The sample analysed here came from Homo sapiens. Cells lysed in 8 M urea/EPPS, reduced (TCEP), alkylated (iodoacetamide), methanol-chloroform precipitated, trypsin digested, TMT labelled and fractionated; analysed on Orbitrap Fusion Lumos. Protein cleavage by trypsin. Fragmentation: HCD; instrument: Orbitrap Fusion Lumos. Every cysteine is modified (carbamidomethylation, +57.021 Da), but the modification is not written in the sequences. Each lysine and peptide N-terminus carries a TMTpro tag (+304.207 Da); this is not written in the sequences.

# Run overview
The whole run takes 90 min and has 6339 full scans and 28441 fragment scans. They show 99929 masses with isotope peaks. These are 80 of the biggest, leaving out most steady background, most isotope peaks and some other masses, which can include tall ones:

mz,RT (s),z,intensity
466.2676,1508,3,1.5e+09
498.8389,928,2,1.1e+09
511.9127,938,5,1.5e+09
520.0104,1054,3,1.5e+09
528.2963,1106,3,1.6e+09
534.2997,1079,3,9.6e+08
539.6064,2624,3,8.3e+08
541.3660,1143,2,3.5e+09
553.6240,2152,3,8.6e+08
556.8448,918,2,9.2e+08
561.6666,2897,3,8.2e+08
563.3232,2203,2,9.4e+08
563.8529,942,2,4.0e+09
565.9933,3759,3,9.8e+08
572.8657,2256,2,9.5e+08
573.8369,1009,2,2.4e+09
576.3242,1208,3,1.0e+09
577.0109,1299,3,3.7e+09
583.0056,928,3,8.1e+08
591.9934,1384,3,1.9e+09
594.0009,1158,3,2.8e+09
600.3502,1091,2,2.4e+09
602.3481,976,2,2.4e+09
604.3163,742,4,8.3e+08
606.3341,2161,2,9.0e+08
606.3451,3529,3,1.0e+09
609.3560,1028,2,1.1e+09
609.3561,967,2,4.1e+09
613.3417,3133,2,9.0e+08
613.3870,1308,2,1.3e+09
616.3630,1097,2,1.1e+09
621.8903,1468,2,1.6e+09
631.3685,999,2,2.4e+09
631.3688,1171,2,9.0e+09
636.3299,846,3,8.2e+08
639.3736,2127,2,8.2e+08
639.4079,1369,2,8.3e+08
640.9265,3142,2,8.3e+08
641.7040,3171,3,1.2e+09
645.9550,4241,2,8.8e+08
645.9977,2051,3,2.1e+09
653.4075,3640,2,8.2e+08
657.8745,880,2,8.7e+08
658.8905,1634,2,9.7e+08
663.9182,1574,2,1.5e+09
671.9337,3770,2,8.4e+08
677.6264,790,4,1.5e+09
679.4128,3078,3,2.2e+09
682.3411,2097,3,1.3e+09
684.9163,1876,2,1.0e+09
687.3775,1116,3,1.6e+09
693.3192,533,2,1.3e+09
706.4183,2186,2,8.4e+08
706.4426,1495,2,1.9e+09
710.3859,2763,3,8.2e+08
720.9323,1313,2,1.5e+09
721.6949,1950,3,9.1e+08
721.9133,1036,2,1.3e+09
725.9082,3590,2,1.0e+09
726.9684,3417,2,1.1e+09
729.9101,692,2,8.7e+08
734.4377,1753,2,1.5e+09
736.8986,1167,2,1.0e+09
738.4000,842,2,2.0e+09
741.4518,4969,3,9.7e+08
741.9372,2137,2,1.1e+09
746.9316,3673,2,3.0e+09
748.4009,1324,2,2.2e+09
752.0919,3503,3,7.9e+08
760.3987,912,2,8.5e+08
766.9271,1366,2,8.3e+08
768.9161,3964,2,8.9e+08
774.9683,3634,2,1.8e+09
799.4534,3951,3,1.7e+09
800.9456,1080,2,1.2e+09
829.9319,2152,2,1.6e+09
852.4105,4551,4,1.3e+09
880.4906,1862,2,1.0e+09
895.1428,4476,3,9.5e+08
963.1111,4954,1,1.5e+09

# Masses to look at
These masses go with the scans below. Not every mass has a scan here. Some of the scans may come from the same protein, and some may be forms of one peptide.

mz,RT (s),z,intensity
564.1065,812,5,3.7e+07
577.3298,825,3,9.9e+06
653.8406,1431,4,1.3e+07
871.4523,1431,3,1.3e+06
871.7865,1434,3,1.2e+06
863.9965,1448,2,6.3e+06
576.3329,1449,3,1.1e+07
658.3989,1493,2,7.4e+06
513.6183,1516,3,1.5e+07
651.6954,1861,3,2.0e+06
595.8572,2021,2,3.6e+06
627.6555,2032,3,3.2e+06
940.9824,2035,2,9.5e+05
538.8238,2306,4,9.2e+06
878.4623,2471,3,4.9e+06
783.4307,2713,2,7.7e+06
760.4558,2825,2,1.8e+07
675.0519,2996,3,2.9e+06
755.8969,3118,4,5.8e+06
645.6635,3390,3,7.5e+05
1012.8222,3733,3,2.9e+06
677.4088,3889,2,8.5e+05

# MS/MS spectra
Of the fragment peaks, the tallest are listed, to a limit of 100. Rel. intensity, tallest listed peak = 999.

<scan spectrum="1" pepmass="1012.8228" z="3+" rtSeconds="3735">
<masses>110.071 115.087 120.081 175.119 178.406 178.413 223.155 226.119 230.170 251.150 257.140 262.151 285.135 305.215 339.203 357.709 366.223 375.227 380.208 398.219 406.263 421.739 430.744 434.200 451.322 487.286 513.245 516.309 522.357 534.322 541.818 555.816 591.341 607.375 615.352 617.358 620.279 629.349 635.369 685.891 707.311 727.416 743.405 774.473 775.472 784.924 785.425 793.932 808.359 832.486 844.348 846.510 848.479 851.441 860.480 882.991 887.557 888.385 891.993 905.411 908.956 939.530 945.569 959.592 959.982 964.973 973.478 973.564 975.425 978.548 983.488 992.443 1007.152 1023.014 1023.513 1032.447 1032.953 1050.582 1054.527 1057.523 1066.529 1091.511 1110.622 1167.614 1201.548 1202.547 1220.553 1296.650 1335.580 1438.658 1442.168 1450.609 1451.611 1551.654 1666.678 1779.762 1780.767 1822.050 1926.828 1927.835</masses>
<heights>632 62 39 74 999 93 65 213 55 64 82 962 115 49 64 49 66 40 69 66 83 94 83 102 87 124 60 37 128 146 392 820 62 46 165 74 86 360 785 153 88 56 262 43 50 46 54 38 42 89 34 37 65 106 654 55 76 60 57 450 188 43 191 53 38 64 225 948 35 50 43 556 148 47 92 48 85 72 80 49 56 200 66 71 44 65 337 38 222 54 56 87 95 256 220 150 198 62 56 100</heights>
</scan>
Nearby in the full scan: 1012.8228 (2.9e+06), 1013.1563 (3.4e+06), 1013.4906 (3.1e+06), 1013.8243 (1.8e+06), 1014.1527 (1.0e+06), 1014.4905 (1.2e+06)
Likeliest peptide: TQTPQLHFLDTDDEVSPTSWGDSR
Conf.: 0.99
Alternatives: none close
Annotated peaks: 110.071 imm H; 120.081 imm F; 175.119 y1; 223.155 internal-LH-CO; 226.119 internal-PQ; 251.150 internal-LH; 257.140 internal-HF-CO; 262.151 y2; 285.135 internal-HF; 305.215 cleaved tag; 339.203 internal-PQL; 398.219 internal-LHF; 406.263 b1; 434.200 y4; 513.245 internal-HFLD; 516.309 b2-H2O; 534.322 b2; 555.816 b7++; 607.375 a3; 617.358 b3-H2O; 620.279 y5; 629.349 b8++; 635.369 b3; 685.891 b9++; 707.311 y6; 743.405 b10++; 784.924 b11-H2O++; 785.425 b11-H2O++ 13C; 793.932 b11++; 808.359 y7; 832.486 a5; 851.441 b12++; 860.480 b5; 888.385 y8-NH3; 905.411 y8; 908.956 b13++; 945.569 a6; 964.973 b14-NH3++; 973.478 b14++; 973.564 b6; 975.425 y9-NH3; 992.443 y9; 1007.152 p-NH3+++; 1023.014 b15++; 1023.513 b15++ 13C; 1032.447 y18++; 1032.953 y18++ 13C; 1057.523 b16-H2O++; 1066.529 b16++; 1091.511 y10; 1110.622 b7; 1201.548 y21++; 1202.547 y11-H2O; 1220.553 y11; 1335.580 y12; 1450.609 y13; 1451.611 y13 13C; 1551.654 y14; 1666.678 y15; 1779.762 y16; 1780.767 y16 13C; 1926.828 y17; 1927.835 y17 13C

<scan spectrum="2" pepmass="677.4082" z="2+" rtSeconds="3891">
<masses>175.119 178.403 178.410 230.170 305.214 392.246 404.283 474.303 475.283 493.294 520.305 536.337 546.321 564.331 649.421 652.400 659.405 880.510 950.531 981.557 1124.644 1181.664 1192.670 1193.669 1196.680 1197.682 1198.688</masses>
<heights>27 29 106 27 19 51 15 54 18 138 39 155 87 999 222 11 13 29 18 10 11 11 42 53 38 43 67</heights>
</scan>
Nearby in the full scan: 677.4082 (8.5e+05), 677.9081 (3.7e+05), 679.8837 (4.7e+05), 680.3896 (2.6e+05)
Likeliest peptide: VTFLDTVVR
Conf.: 0.90
Alternatives: none close
Annotated peaks: 175.119 y1; 305.214 cleaved tag; 404.283 b1; 474.303 y4; 652.400 b3; 880.510 b5; 950.531 y8; 981.557 b6

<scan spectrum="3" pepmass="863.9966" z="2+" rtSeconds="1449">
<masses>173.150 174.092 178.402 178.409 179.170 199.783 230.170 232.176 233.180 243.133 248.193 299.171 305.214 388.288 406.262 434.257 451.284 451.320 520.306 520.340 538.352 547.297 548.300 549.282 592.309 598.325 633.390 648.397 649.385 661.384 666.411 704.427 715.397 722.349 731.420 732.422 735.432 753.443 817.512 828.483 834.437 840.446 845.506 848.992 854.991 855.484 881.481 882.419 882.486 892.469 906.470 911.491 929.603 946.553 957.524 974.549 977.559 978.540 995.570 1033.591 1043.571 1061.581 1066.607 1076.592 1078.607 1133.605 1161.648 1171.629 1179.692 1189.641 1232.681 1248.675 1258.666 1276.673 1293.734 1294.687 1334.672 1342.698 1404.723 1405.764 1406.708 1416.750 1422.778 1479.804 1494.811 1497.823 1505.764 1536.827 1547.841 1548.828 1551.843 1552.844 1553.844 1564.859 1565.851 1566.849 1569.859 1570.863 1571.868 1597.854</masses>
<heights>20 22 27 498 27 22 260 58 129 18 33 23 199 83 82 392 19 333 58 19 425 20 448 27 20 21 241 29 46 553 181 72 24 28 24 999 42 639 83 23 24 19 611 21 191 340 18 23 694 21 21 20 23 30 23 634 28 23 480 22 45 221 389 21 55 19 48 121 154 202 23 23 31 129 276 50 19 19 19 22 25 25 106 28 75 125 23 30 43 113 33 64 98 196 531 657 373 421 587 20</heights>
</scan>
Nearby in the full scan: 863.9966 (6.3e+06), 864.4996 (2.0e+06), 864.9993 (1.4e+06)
Likeliest peptide: ENLAIESQSK
Conf.: 0.99
Alternatives: none close
Annotated peaks: 243.133 internal-IE; 299.171 internal-NLA; 305.214 cleaved tag; 406.262 a1; 434.257 b1; 451.320 y1; 520.306 a2; 520.340 y2-H2O; 538.352 y2; 548.300 b2; 633.390 a3; 648.397 y3-H2O; 649.385 y3-NH3; 661.384 b3; 666.411 y3; 704.427 a4; 715.397 b4-NH3; 732.422 b4; 735.432 y4-H2O; 753.443 y4; 817.512 a5; 828.483 b5-NH3; 845.506 b5; 854.991 p-H2O++; 855.484 p-NH3++; 882.486 y5; 946.553 a6; 957.524 b6-NH3; 974.549 b6; 977.559 y6-H2O; 978.540 y6-NH3; 995.570 y6; 1033.591 a7; 1043.571 b7-H2O; 1061.581 b7; 1066.607 y7; 1161.648 a8; 1171.629 b8-H2O; 1179.692 y8; 1189.641 b8; 1248.675 a9; 1258.666 b9-H2O; 1276.673 b9; 1293.734 y9

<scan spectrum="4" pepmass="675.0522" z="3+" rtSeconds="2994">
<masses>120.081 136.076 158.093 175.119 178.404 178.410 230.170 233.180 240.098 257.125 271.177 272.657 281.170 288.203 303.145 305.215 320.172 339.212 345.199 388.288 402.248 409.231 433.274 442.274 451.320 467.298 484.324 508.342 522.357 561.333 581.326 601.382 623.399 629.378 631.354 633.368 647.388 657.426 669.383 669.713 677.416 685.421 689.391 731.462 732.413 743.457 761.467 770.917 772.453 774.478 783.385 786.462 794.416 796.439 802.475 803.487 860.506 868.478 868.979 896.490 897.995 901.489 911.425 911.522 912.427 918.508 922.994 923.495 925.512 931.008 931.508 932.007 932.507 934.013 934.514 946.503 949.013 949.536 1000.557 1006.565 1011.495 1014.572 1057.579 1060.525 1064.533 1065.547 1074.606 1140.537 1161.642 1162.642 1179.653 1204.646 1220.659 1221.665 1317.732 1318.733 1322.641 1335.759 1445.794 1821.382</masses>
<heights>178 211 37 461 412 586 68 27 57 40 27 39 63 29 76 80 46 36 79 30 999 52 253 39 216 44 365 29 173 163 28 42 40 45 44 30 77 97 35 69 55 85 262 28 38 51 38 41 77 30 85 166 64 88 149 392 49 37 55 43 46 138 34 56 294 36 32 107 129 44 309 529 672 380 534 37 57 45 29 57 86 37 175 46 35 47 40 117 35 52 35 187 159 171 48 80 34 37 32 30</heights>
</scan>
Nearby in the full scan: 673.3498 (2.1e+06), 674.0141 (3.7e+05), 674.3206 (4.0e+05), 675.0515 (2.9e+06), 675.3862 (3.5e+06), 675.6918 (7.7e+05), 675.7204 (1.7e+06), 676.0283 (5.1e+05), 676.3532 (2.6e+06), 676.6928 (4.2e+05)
Likeliest peptide: QQQLFGVDYRPVLR
Conf.: 0.99
Alternatives: none close
Annotated peaks: 120.081 imm F; 136.076 imm Y; 158.093 y1-NH3; 175.119 y1; 257.125 internal-QQ; 271.177 y2-NH3; 288.203 y2; 305.215 cleaved tag; 320.172 internal-YR; 402.248 y6++; 433.274 b1; 467.298 y4-NH3; 484.324 y4; 561.333 b2; 623.399 y5-NH3; 669.383 p-NH3+++; 669.713 p-NH3+++ 13C; 689.391 b3; 774.478 a4; 786.462 y6-NH3; 802.475 b4; 803.487 y6; 868.478 b12++; 868.979 b12++ 13C; 901.489 y7-NH3; 918.508 y7; 949.536 b5; 1000.557 y8-NH3; 1006.565 b6; 1057.579 y9-NH3; 1074.606 y9; 1204.646 y10-NH3; 1220.659 b8; 1221.665 y10; 1317.732 y11-NH3; 1445.794 y12-NH3

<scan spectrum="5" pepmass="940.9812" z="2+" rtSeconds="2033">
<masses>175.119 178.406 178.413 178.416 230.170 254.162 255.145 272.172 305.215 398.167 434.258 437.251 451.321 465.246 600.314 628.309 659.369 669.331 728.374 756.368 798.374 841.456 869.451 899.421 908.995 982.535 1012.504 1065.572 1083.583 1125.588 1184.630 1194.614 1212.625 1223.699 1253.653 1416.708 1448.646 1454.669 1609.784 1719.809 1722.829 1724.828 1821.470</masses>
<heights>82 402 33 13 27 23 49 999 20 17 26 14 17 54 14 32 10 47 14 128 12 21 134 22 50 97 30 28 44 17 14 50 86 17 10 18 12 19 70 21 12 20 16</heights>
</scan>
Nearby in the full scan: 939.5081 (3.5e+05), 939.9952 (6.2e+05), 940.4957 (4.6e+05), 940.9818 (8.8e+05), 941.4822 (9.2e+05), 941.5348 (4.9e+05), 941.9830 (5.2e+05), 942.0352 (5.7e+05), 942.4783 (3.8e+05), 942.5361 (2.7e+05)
Likeliest peptide: CYQILTEPNADPR
Conf.: 0.99
Alternatives: none close
Annotated peaks: 175.119 y1; 254.162 y2-H2O; 255.145 y2-NH3; 272.172 y2; 305.215 cleaved tag; 398.167 internal-PNAD; 437.251 a1; 465.246 b1; 600.314 a2; 628.309 b2; 669.331 y6; 728.374 a3; 756.368 b3; 798.374 y7; 841.456 a4; 869.451 b4; 899.421 y8; 982.535 b5; 1012.504 y9; 1065.572 b6-H2O; 1083.583 b6; 1125.588 y10; 1184.630 a7; 1194.614 b7-H2O; 1212.625 b7; 1253.653 y11; 1416.708 y12; 1609.784 b11

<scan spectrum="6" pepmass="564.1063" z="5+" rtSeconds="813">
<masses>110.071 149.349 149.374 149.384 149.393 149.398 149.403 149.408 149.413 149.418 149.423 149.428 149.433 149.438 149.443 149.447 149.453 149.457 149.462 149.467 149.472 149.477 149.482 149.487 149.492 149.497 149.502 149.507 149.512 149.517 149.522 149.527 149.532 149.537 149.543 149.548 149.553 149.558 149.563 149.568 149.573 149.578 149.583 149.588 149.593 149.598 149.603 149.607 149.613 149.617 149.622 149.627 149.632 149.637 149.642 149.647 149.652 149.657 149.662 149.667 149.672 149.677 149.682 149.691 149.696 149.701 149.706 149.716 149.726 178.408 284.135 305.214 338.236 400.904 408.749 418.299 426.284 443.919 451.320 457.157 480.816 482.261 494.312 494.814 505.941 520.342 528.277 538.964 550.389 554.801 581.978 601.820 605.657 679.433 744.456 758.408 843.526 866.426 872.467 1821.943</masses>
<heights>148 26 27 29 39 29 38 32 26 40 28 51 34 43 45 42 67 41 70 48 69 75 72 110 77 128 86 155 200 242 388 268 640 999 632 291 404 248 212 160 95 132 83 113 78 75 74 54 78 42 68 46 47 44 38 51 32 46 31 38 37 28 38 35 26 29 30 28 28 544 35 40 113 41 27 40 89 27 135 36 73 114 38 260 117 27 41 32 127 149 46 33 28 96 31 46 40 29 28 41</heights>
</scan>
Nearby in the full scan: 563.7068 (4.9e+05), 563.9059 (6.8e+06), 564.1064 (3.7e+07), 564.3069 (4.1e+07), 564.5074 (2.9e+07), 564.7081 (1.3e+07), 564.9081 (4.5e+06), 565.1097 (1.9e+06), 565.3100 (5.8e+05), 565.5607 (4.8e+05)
Likeliest peptide: NKHPDEDAVEAEGHEVK
Conf.: 0.90
Alternatives: none close
Annotated peaks: 110.071 imm H; 305.214 cleaved tag; 400.904 b5+++; 408.749 y4++; 426.284 b2++; 443.919 b6+++; 451.320 y1; 482.261 b7+++; 494.814 b3++; 505.941 b8+++; 538.964 b9+++; 550.389 y2; 581.978 b10+++; 601.820 y8++; 605.657 b11+++; 679.433 y3; 758.408 b8++; 866.426 y13++; 872.467 b10++

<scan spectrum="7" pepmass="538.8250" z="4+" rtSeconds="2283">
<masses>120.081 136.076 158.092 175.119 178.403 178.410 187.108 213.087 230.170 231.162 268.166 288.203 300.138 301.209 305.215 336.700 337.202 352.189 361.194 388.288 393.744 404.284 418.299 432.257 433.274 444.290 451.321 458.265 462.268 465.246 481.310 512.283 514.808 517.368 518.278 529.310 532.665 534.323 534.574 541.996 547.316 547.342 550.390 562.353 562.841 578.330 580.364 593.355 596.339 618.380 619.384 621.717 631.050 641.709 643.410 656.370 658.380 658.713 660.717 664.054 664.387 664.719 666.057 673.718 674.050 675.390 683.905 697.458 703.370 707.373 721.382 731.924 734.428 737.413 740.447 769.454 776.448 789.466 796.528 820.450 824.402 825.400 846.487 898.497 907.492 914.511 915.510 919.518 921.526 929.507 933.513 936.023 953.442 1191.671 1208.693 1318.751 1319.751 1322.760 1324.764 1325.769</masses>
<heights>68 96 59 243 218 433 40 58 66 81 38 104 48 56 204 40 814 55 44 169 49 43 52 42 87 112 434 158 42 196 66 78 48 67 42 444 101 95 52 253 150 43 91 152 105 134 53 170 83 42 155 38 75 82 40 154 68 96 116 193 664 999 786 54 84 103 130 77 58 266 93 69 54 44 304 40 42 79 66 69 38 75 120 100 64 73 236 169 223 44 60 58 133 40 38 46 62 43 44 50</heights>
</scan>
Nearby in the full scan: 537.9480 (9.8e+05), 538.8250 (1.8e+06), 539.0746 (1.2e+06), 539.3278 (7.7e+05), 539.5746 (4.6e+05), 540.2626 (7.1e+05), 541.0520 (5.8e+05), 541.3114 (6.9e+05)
Likeliest peptide: RPDLEIYKPGLSR
Conf.: 0.99
Alternatives: none close
Annotated peaks: 136.076 imm Y; 158.092 y1-NH3; 175.119 y1; 231.162 b1++; 268.166 internal-PGL; 305.215 cleaved tag; 337.202 b3++; 393.744 b4++; 432.257 y4; 458.265 b5++; 481.310 y6++; 512.283 y5-NH3; 514.808 b6++; 529.310 y5; 534.323 p-H2O++++; 534.574 p-H2O++++ 13C; 541.996 b8+++; 562.841 y7++; 593.355 b10+++; 596.339 b7++; 619.384 y8++; 631.050 b11+++; 656.370 b3-NH3; 675.390 y9-NH3++; 683.905 y9++; 740.447 y10++; 769.454 b4-NH3; 846.487 y12++; 898.497 b5-NH3; 1191.671 b7
Looks chimeric with: NSNTVVFVK (3+), giving 451.321 y1; 550.390 y2; 697.458 y3; 721.382 b4; 796.528 y4; 820.450 b5; 919.518 b6

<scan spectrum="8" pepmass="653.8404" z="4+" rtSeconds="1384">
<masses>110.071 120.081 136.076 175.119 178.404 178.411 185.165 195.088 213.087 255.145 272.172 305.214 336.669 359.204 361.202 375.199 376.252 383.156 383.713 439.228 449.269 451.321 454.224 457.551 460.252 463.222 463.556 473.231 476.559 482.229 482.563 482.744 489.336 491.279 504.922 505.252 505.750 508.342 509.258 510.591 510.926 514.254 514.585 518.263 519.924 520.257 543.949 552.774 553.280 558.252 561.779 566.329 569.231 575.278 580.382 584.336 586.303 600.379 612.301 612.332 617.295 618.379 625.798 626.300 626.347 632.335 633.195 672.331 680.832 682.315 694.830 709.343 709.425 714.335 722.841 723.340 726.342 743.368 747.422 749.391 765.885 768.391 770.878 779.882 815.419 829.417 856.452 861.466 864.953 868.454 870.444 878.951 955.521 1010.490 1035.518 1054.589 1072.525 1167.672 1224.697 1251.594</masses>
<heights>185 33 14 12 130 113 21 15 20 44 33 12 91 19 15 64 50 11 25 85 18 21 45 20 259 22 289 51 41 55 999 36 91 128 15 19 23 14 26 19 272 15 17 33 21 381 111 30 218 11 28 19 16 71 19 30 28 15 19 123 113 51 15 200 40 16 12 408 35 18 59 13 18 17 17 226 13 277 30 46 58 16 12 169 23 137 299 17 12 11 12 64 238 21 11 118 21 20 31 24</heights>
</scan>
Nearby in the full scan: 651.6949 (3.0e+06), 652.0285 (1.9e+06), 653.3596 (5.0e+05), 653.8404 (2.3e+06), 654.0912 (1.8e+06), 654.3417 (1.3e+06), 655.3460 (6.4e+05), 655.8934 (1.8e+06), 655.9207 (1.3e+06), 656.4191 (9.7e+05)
Likeliest peptide: SGYHQSASEHGLVVIAPDTSPR
Conf.: 0.99
Alternatives: none close
Annotated peaks: 110.071 imm H; 136.076 imm Y; 175.119 y1; 195.088 internal-HG; 213.087 internal-PD; 255.145 y2-NH3; 272.172 y2; 305.214 cleaved tag; 336.669 y6++; 359.204 y3; 375.199 b4++; 439.228 b5++; 449.269 b2; 460.252 y4; 463.556 b10+++; 482.563 b11+++; 482.744 b6++; 509.258 b7-H2O++; 518.263 b7++; 520.257 b12+++; 552.774 b8-H2O++; 553.280 b13+++; 558.252 y5-NH3; 561.779 b8++; 575.278 y5; 584.336 y11++; 586.303 b14+++; 612.332 b3; 617.295 b9-H2O++; 626.300 b9++; 672.331 y6; 694.830 b10++; 714.335 b11-H2O++; 723.340 b11++; 726.342 y7-NH3; 743.368 y7; 749.391 b4; 770.878 b12-H2O++; 779.882 b12++; 829.417 b13++; 856.452 y8; 868.454 y17++; 870.444 b14-NH3++; 878.951 b14++; 955.521 y9; 1035.518 b7; 1054.589 y10; 1167.672 y11; 1224.697 y12; 1251.594 b9

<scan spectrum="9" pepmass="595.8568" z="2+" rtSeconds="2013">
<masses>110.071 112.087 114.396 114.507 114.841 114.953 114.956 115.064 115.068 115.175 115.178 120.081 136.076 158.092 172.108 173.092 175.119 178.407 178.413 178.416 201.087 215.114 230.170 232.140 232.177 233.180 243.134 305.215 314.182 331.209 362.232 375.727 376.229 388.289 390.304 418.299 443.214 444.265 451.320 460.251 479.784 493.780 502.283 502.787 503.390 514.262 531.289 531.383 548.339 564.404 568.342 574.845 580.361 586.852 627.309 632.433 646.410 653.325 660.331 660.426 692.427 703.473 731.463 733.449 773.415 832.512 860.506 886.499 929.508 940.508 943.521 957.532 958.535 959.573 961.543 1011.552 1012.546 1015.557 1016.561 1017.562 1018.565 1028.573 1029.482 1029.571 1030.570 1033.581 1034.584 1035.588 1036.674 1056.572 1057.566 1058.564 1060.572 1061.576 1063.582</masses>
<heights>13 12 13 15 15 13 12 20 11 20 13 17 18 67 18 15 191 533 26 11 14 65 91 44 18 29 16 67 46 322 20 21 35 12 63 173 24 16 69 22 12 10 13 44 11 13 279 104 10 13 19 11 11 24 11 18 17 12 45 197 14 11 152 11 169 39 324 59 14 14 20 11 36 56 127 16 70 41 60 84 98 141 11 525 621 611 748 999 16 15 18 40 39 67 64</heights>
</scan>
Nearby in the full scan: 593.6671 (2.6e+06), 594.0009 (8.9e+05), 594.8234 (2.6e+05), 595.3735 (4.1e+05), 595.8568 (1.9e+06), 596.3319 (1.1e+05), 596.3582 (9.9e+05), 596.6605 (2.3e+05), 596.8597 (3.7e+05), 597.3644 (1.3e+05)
Likeliest peptide: LLEAEVGR
Conf.: 0.99
Alternatives: none close
Annotated peaks: 112.087 imm R-NH3; 158.092 y1-NH3; 175.119 y1; 215.114 y2-NH3; 232.140 y2; 305.215 cleaved tag; 314.182 y3-NH3; 331.209 y3; 390.304 a1; 418.299 b1; 443.214 internal-LEAE; 460.251 y4; 503.390 a2; 514.262 y5-NH3; 531.289 y5; 531.383 b2; 586.852 p-H2O++; 632.433 a3; 660.331 y6; 660.426 b3; 731.463 b4; 773.415 y7; 832.512 a5; 860.506 b5; 959.573 b6

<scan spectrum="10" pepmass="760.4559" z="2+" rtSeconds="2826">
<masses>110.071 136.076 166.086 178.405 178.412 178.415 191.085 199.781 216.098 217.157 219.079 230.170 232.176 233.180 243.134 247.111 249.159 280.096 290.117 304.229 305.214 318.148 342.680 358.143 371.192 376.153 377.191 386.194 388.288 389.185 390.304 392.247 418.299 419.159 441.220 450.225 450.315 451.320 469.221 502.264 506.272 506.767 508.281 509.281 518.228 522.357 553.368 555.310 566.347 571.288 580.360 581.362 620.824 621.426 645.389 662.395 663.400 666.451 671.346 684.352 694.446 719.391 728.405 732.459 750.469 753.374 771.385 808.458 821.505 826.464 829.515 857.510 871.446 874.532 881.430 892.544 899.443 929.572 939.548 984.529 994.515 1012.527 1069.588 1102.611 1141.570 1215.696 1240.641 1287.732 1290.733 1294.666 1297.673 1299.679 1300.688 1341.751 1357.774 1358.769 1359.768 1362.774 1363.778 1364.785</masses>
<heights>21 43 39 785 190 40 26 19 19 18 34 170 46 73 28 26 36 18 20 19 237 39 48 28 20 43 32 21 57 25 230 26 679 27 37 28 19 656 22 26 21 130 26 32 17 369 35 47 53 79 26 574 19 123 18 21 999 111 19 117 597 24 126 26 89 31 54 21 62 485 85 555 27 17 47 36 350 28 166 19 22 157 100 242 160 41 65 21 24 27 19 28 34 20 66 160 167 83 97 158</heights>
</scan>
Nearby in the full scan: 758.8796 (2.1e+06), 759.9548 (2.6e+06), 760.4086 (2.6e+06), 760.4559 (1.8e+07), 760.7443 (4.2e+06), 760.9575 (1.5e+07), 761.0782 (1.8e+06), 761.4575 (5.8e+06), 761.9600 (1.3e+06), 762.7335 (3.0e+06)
Likeliest peptide: IYIYPDK
Conf.: 0.99
Alternatives: none close
Annotated peaks: 136.076 imm Y; 305.214 cleaved tag; 376.153 internal-YPD; 390.304 a1; 418.299 b1; 451.320 y1; 553.368 a2; 566.347 y2; 581.362 b2; 645.389 y3-H2O; 663.400 y3; 666.451 a3; 694.446 b3; 808.458 y4-H2O; 826.464 y4; 829.515 a4; 857.510 b4; 939.548 y5; 1069.588 b6; 1102.611 y6
Looks chimeric with: SYESQIEVM[Oxidation]AAEVAK (3+), giving 522.357 y2; 555.310 b2; 621.426 y3; 684.352 b3; 750.469 y4; 771.385 b4; 821.505 y5; 892.544 y6; 899.443 b5; 1012.527 b6; 1141.570 b7; 1240.641 b8

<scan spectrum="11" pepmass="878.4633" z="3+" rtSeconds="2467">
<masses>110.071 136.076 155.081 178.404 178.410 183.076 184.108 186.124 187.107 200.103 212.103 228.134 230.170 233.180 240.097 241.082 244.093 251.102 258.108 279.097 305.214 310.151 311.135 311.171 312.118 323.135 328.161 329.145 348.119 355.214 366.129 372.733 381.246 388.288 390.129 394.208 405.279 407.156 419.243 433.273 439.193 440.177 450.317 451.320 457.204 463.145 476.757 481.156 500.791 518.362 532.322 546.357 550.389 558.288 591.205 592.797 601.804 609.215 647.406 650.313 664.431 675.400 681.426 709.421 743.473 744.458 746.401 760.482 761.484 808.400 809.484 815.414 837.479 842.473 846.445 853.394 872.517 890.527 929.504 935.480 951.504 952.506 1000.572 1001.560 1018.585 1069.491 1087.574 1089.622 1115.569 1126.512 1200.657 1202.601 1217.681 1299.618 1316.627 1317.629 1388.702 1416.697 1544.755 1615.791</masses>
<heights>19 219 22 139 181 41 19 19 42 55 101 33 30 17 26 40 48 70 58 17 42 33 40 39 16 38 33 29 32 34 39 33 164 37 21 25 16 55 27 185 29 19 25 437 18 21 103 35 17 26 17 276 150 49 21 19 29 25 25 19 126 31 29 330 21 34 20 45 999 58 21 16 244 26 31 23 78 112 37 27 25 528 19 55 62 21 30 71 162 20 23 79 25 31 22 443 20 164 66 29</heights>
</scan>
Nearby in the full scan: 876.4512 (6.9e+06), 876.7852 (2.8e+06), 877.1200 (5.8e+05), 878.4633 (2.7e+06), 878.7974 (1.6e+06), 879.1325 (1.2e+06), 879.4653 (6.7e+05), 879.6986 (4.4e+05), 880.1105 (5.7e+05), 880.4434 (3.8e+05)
Likeliest peptide: QLYQDYSDVQAQEPNVK
Conf.: 0.99
Alternatives: none close
Annotated peaks: 136.076 imm Y; 184.108 internal-PN-CO; 200.103 internal-QA; 212.103 internal-PN; 228.134 internal-VQ; 240.097 internal-QE-H2O; 244.093 internal-QD; 251.102 internal-YS; 258.108 internal-QE; 279.097 internal-DY; 305.214 cleaved tag; 311.135 internal-AQE-H2O; 311.171 internal-PNV; 328.161 internal-QAQ; 329.145 internal-AQE; 348.119 internal-DYS-H2O; 366.129 internal-DYS; 372.733 y4-NH3++; 381.246 y4++; 405.279 a1; 407.156 internal-YQD; 433.273 b1; 451.320 y1; 457.204 internal-QAQE; 481.156 internal-DYSD; 500.791 y6-H2O++; 518.362 a2; 546.357 b2; 550.389 y2; 647.406 y3-NH3; 664.431 y3; 681.426 a3; 709.421 b3; 743.473 y4-H2O; 744.458 y4-NH3; 761.484 y4; 809.484 a4; 837.479 b4; 872.517 y5-H2O; 890.527 y5; 935.480 b5-NH3; 952.506 b5; 1000.572 y6-H2O; 1001.560 y6-NH3; 1018.585 y6; 1087.574 a6; 1089.622 y7; 1115.569 b6; 1200.657 y8-NH3; 1202.601 b7; 1217.681 y8; 1299.618 b8-H2O; 1317.629 b8; 1388.702 a9; 1416.697 b9; 1544.755 b10; 1615.791 b11

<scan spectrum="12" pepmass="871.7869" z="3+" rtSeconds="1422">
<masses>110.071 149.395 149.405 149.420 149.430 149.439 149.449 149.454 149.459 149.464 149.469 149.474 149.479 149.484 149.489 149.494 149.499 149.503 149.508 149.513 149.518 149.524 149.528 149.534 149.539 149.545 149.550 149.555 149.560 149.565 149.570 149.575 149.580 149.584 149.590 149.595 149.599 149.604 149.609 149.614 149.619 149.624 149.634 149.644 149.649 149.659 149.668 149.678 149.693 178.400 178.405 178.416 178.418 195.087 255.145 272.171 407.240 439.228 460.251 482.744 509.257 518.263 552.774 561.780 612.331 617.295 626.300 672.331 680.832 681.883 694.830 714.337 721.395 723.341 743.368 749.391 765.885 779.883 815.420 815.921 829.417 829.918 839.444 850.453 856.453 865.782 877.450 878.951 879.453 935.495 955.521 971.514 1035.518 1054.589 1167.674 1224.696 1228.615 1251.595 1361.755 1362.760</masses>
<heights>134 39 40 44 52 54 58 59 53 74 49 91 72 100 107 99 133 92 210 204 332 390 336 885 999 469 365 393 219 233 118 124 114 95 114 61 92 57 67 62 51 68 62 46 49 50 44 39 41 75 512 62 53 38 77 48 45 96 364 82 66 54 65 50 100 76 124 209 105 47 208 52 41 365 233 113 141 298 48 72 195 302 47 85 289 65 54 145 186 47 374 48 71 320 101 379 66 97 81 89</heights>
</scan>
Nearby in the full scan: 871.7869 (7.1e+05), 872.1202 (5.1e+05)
Likeliest peptide: SGYHQSASEHGLVVIAPDTSPR selected as M+1
Conf.: 0.99
Alternatives: none close
Annotated peaks: 110.071 imm H; 255.145 y2-NH3; 272.171 y2; 407.240 internal-HGLV; 439.228 b5++; 460.251 y4; 482.744 b6++; 509.257 b7-H2O++; 518.263 b7++; 552.774 b8-H2O++; 561.780 b8++; 612.331 b3; 617.295 b9-H2O++; 626.300 b9++; 672.331 y6; 694.830 b10++; 714.337 b11-H2O++; 721.395 a4; 723.341 b11++; 743.368 y7; 749.391 b4; 779.883 b12++; 829.417 b13++; 829.918 b13++ 13C; 856.453 y8; 865.782 p-NH3+++; 877.450 b5; 878.951 b14++; 879.453 b14++ 13C; 935.495 b15++; 955.521 y9; 1035.518 b7; 1054.589 y10; 1167.674 y11; 1224.696 y12; 1251.595 b9; 1361.755 y13; 1362.760 y13 13C

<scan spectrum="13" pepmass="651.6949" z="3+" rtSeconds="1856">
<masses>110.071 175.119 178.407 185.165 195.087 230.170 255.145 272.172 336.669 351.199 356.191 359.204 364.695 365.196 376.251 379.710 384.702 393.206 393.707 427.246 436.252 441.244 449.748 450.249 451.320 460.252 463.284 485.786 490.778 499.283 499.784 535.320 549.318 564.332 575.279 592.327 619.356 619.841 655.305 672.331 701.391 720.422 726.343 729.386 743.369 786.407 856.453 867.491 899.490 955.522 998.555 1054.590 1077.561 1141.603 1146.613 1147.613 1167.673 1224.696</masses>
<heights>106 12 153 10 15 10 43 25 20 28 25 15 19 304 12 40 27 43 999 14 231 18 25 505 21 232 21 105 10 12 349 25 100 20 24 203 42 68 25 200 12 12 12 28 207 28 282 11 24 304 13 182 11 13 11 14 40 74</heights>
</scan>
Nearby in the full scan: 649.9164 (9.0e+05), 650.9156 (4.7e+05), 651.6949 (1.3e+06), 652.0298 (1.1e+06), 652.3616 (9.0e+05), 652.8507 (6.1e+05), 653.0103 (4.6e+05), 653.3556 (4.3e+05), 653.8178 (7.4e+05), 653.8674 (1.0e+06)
Relative to scan 8, this peptide measures about 659.27 Da lighter. The peaks in common include that scan's y6, y6++, y7, y8, y9, y10, y11 and y12. Shifted by that mass, divided by the ion's charge: that scan's b7 to 376.251 (b1 here), b9 to 592.327 (b3 here), b10++ to 365.196 (b4++ here), b11++ to 393.707 (b5++ here), b12++ to 450.249 (b6++ here).
Likeliest peptide: ASEHGLVVIAPDTSPR
Conf.: 0.99
Alternatives: none close
Annotated peaks: 110.071 imm H; 175.119 y1; 195.087 internal-HG; 255.145 y2-NH3; 272.172 y2; 336.669 y6++; 356.191 b4-H2O++; 359.204 y3; 365.196 b4++; 376.251 b1; 384.702 b5-H2O++; 393.707 b5++; 441.244 b6-H2O++; 450.249 b6++; 460.252 y4; 463.284 b2; 490.778 b7-H2O++; 499.784 b7++; 549.318 b8++; 564.332 a3; 575.279 y5; 592.327 b3; 655.305 y6-NH3; 672.331 y6; 701.391 a4; 726.343 y7-NH3; 729.386 b4; 743.369 y7; 786.407 b5; 856.453 y8; 899.490 b6; 955.522 y9; 998.555 b7; 1054.590 y10; 1167.673 y11; 1224.696 y12

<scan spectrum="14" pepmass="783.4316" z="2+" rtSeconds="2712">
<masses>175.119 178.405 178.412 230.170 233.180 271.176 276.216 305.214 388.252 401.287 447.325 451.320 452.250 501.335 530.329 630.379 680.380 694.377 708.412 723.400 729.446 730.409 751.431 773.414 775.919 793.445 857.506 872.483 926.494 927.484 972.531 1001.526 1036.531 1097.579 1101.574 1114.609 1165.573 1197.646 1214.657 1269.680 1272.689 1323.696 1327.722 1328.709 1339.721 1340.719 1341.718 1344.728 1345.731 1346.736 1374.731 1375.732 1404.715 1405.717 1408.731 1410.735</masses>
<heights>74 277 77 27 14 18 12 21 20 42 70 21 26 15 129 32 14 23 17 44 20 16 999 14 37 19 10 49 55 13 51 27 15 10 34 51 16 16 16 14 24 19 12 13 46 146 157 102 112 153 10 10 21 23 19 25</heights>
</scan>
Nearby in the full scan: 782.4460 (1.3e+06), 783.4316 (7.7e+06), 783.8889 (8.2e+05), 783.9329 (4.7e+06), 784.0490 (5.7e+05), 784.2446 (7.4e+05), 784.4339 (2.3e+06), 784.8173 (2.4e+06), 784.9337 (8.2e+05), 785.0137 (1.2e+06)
Likeliest peptide: M[Oxidation]IEVQDELLR
Conf.: 0.99
Alternatives: none close
Annotated peaks: 175.119 y1; 271.176 y2-NH3; 305.214 cleaved tag; 401.287 y3; 452.250 b1; 501.335 b2-CH4SO; 530.329 y4; 630.379 b3-CH4SO; 694.377 b3; 729.446 b4-CH4SO; 751.431 p-CH4SO++; 773.414 y6; 793.445 b4; 857.506 b5-CH4SO; 872.483 y7; 972.531 b6-CH4SO; 1001.526 y8; 1036.531 b6; 1097.579 y9-NH3; 1101.574 b7-CH4SO; 1114.609 y9; 1165.573 b7; 1214.657 b8-CH4SO

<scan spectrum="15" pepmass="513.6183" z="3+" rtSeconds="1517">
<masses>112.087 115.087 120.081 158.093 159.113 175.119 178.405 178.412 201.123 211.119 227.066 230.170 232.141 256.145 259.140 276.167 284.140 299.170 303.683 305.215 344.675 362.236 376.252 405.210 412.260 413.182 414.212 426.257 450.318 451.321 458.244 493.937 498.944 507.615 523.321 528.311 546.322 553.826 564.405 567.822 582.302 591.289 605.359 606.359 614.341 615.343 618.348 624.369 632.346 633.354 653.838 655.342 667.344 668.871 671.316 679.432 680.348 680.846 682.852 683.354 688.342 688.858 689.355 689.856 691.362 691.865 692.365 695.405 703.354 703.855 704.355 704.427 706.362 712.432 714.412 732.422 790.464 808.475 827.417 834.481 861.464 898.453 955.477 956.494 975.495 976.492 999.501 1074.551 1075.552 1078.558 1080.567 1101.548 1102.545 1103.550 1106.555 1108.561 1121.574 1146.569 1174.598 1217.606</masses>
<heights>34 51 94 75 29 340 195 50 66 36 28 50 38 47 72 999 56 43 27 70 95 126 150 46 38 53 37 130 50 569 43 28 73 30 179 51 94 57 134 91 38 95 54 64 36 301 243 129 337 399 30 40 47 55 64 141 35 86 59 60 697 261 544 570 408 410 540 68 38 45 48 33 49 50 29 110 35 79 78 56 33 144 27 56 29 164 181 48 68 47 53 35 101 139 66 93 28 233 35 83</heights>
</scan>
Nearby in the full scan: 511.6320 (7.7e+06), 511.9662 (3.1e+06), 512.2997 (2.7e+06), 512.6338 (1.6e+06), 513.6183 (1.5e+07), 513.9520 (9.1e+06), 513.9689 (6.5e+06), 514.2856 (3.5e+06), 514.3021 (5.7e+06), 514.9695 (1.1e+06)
Likeliest peptide: AFTARPWETR
Conf.: 0.99
Alternatives: none close
Annotated peaks: 112.087 imm R-NH3; 120.081 imm F; 158.093 y1-NH3; 175.119 y1; 259.140 y2-NH3; 276.167 y2; 305.215 cleaved tag; 344.675 y5++; 376.252 b1; 405.210 y3; 413.182 internal-PWE; 414.212 y6-NH3++; 426.257 b5++; 458.244 y7++; 507.615 p-H2O+++; 523.321 b2; 567.822 b7++; 582.302 y9++; 591.289 y4; 606.359 b3-H2O; 624.369 b3; 632.346 b8++; 671.316 y5-NH3; 688.342 y5; 695.405 b4; 827.417 y6-NH3; 834.481 b5-NH3; 898.453 y7-NH3; 999.501 y8-NH3; 1146.569 y9-NH3

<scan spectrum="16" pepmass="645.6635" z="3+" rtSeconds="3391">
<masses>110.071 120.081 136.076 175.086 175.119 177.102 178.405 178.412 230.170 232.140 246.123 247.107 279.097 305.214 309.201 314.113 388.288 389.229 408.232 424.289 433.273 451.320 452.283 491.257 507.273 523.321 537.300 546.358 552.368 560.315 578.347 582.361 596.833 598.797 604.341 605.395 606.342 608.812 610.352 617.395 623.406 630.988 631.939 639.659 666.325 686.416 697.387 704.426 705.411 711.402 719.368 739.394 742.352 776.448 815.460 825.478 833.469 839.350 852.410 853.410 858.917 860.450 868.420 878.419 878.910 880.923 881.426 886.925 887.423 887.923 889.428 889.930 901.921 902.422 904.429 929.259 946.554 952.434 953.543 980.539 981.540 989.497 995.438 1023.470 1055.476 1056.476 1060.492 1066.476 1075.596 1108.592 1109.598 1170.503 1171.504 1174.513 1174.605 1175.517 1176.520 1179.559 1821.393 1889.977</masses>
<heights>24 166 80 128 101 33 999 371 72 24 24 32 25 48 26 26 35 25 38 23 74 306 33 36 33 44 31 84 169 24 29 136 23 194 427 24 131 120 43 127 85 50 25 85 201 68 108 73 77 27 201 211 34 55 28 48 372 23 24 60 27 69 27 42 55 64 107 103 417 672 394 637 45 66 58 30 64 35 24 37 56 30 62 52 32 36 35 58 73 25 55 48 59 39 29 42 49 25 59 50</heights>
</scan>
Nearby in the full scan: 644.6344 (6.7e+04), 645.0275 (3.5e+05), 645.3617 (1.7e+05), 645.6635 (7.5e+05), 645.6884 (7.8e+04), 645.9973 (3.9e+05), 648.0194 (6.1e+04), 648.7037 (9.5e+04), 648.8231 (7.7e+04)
Likeliest peptide: FASEIAGVDDLGTTGR + a sodium ion in place of a proton (+21.982 Da) (site open)
Conf.: 0.90
Alternatives: none close
Annotated peaks: 120.081 imm F; 175.119 y1; 232.140 y2; 305.214 cleaved tag; 424.289 a1; 452.283 b1; 491.257 y5; 523.321 b2; 582.361 a3; 598.797 y12++; 604.341 y6; 610.352 b3; 639.659 p-H2O+++; 711.402 a4; 719.368 y7; 739.394 b4; 742.352 y15++; 839.350 y8-NH3; 980.539 b7; 995.438 y10-NH3; 1066.476 y11-NH3; 1179.559 y12-NH3

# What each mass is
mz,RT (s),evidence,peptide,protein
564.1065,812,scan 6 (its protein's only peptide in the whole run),NKHPDEDAVEAEGHEVK,PPP4R2 (rests on one peptide)
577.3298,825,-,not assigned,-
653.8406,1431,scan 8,SGYHQSASEHGLVVIAPDTSPR,ESD
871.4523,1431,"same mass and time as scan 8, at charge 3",SGYHQSASEHGLVVIAPDTSPR,ESD
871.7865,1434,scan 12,SGYHQSASEHGLVVIAPDTSPR selected as M+1,ESD
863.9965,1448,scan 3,ENLAIESQSK,CENPU
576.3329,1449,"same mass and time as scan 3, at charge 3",ENLAIESQSK,CENPU
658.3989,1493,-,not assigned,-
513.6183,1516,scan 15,AFTARPWETR,NDUFS1
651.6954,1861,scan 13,ASEHGLVVIAPDTSPR,ESD
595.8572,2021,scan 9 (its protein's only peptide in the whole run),LLEAEVGR,PCDH8 (rests on one peptide)
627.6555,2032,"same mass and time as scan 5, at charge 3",CYQILTEPNADPR,IPO7
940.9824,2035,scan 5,CYQILTEPNADPR,IPO7
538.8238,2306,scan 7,RPDLEIYKPGLSR,SMG6
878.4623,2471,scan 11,QLYQDYSDVQAQEPNVK,CENPU
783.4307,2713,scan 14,M[Oxidation]IEVQDELLR,CENPU
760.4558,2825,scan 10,IYIYPDK,HECTD3
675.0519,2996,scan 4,QQQLFGVDYRPVLR,HECTD3
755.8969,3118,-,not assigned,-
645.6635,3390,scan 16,FASEIAGVDDLGTTGR with a sodium ion in place of a proton (+21.982 Da) (unlocalised),NDUFS1
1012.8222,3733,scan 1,TQTPQLHFLDTDDEVSPTSWGDSR,SMG6
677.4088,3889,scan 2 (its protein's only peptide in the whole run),VTFLDTVVR,ATG2A (rests on one peptide)

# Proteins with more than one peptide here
- Scans 1 and 7: 2 peptides of Telomerase-binding protein EST1A (SMG6, Q86US8). These scans cover residues 46-58 and 469-492 of its 1419 residues.
- Scans 3, 11 and 14: 3 peptides of Centromere protein U (CENPU, Q71F23). These scans cover residues 198-207, 320-329 and 363-379 of its 418 residues.
- Scans 4 and 10: 2 peptides of E3 ubiquitin-protein ligase HECTD3 (HECTD3, Q5T447). These scans cover residues 164-177 and 802-808 of its 861 residues.
- Scans 8, 12 and 13: 2 peptides of S-formylglutathione hydrolase (ESD, P10768). These scans cover residues 65-86 of its 282 residues.
- Scans 15 and 16: 2 peptides of NADH-ubiquinone oxidoreductase 75 kDa subunit, mitochondrial (NDUFS1, P28331). These scans cover residues 185-200 and 237-246 of its 727 residues.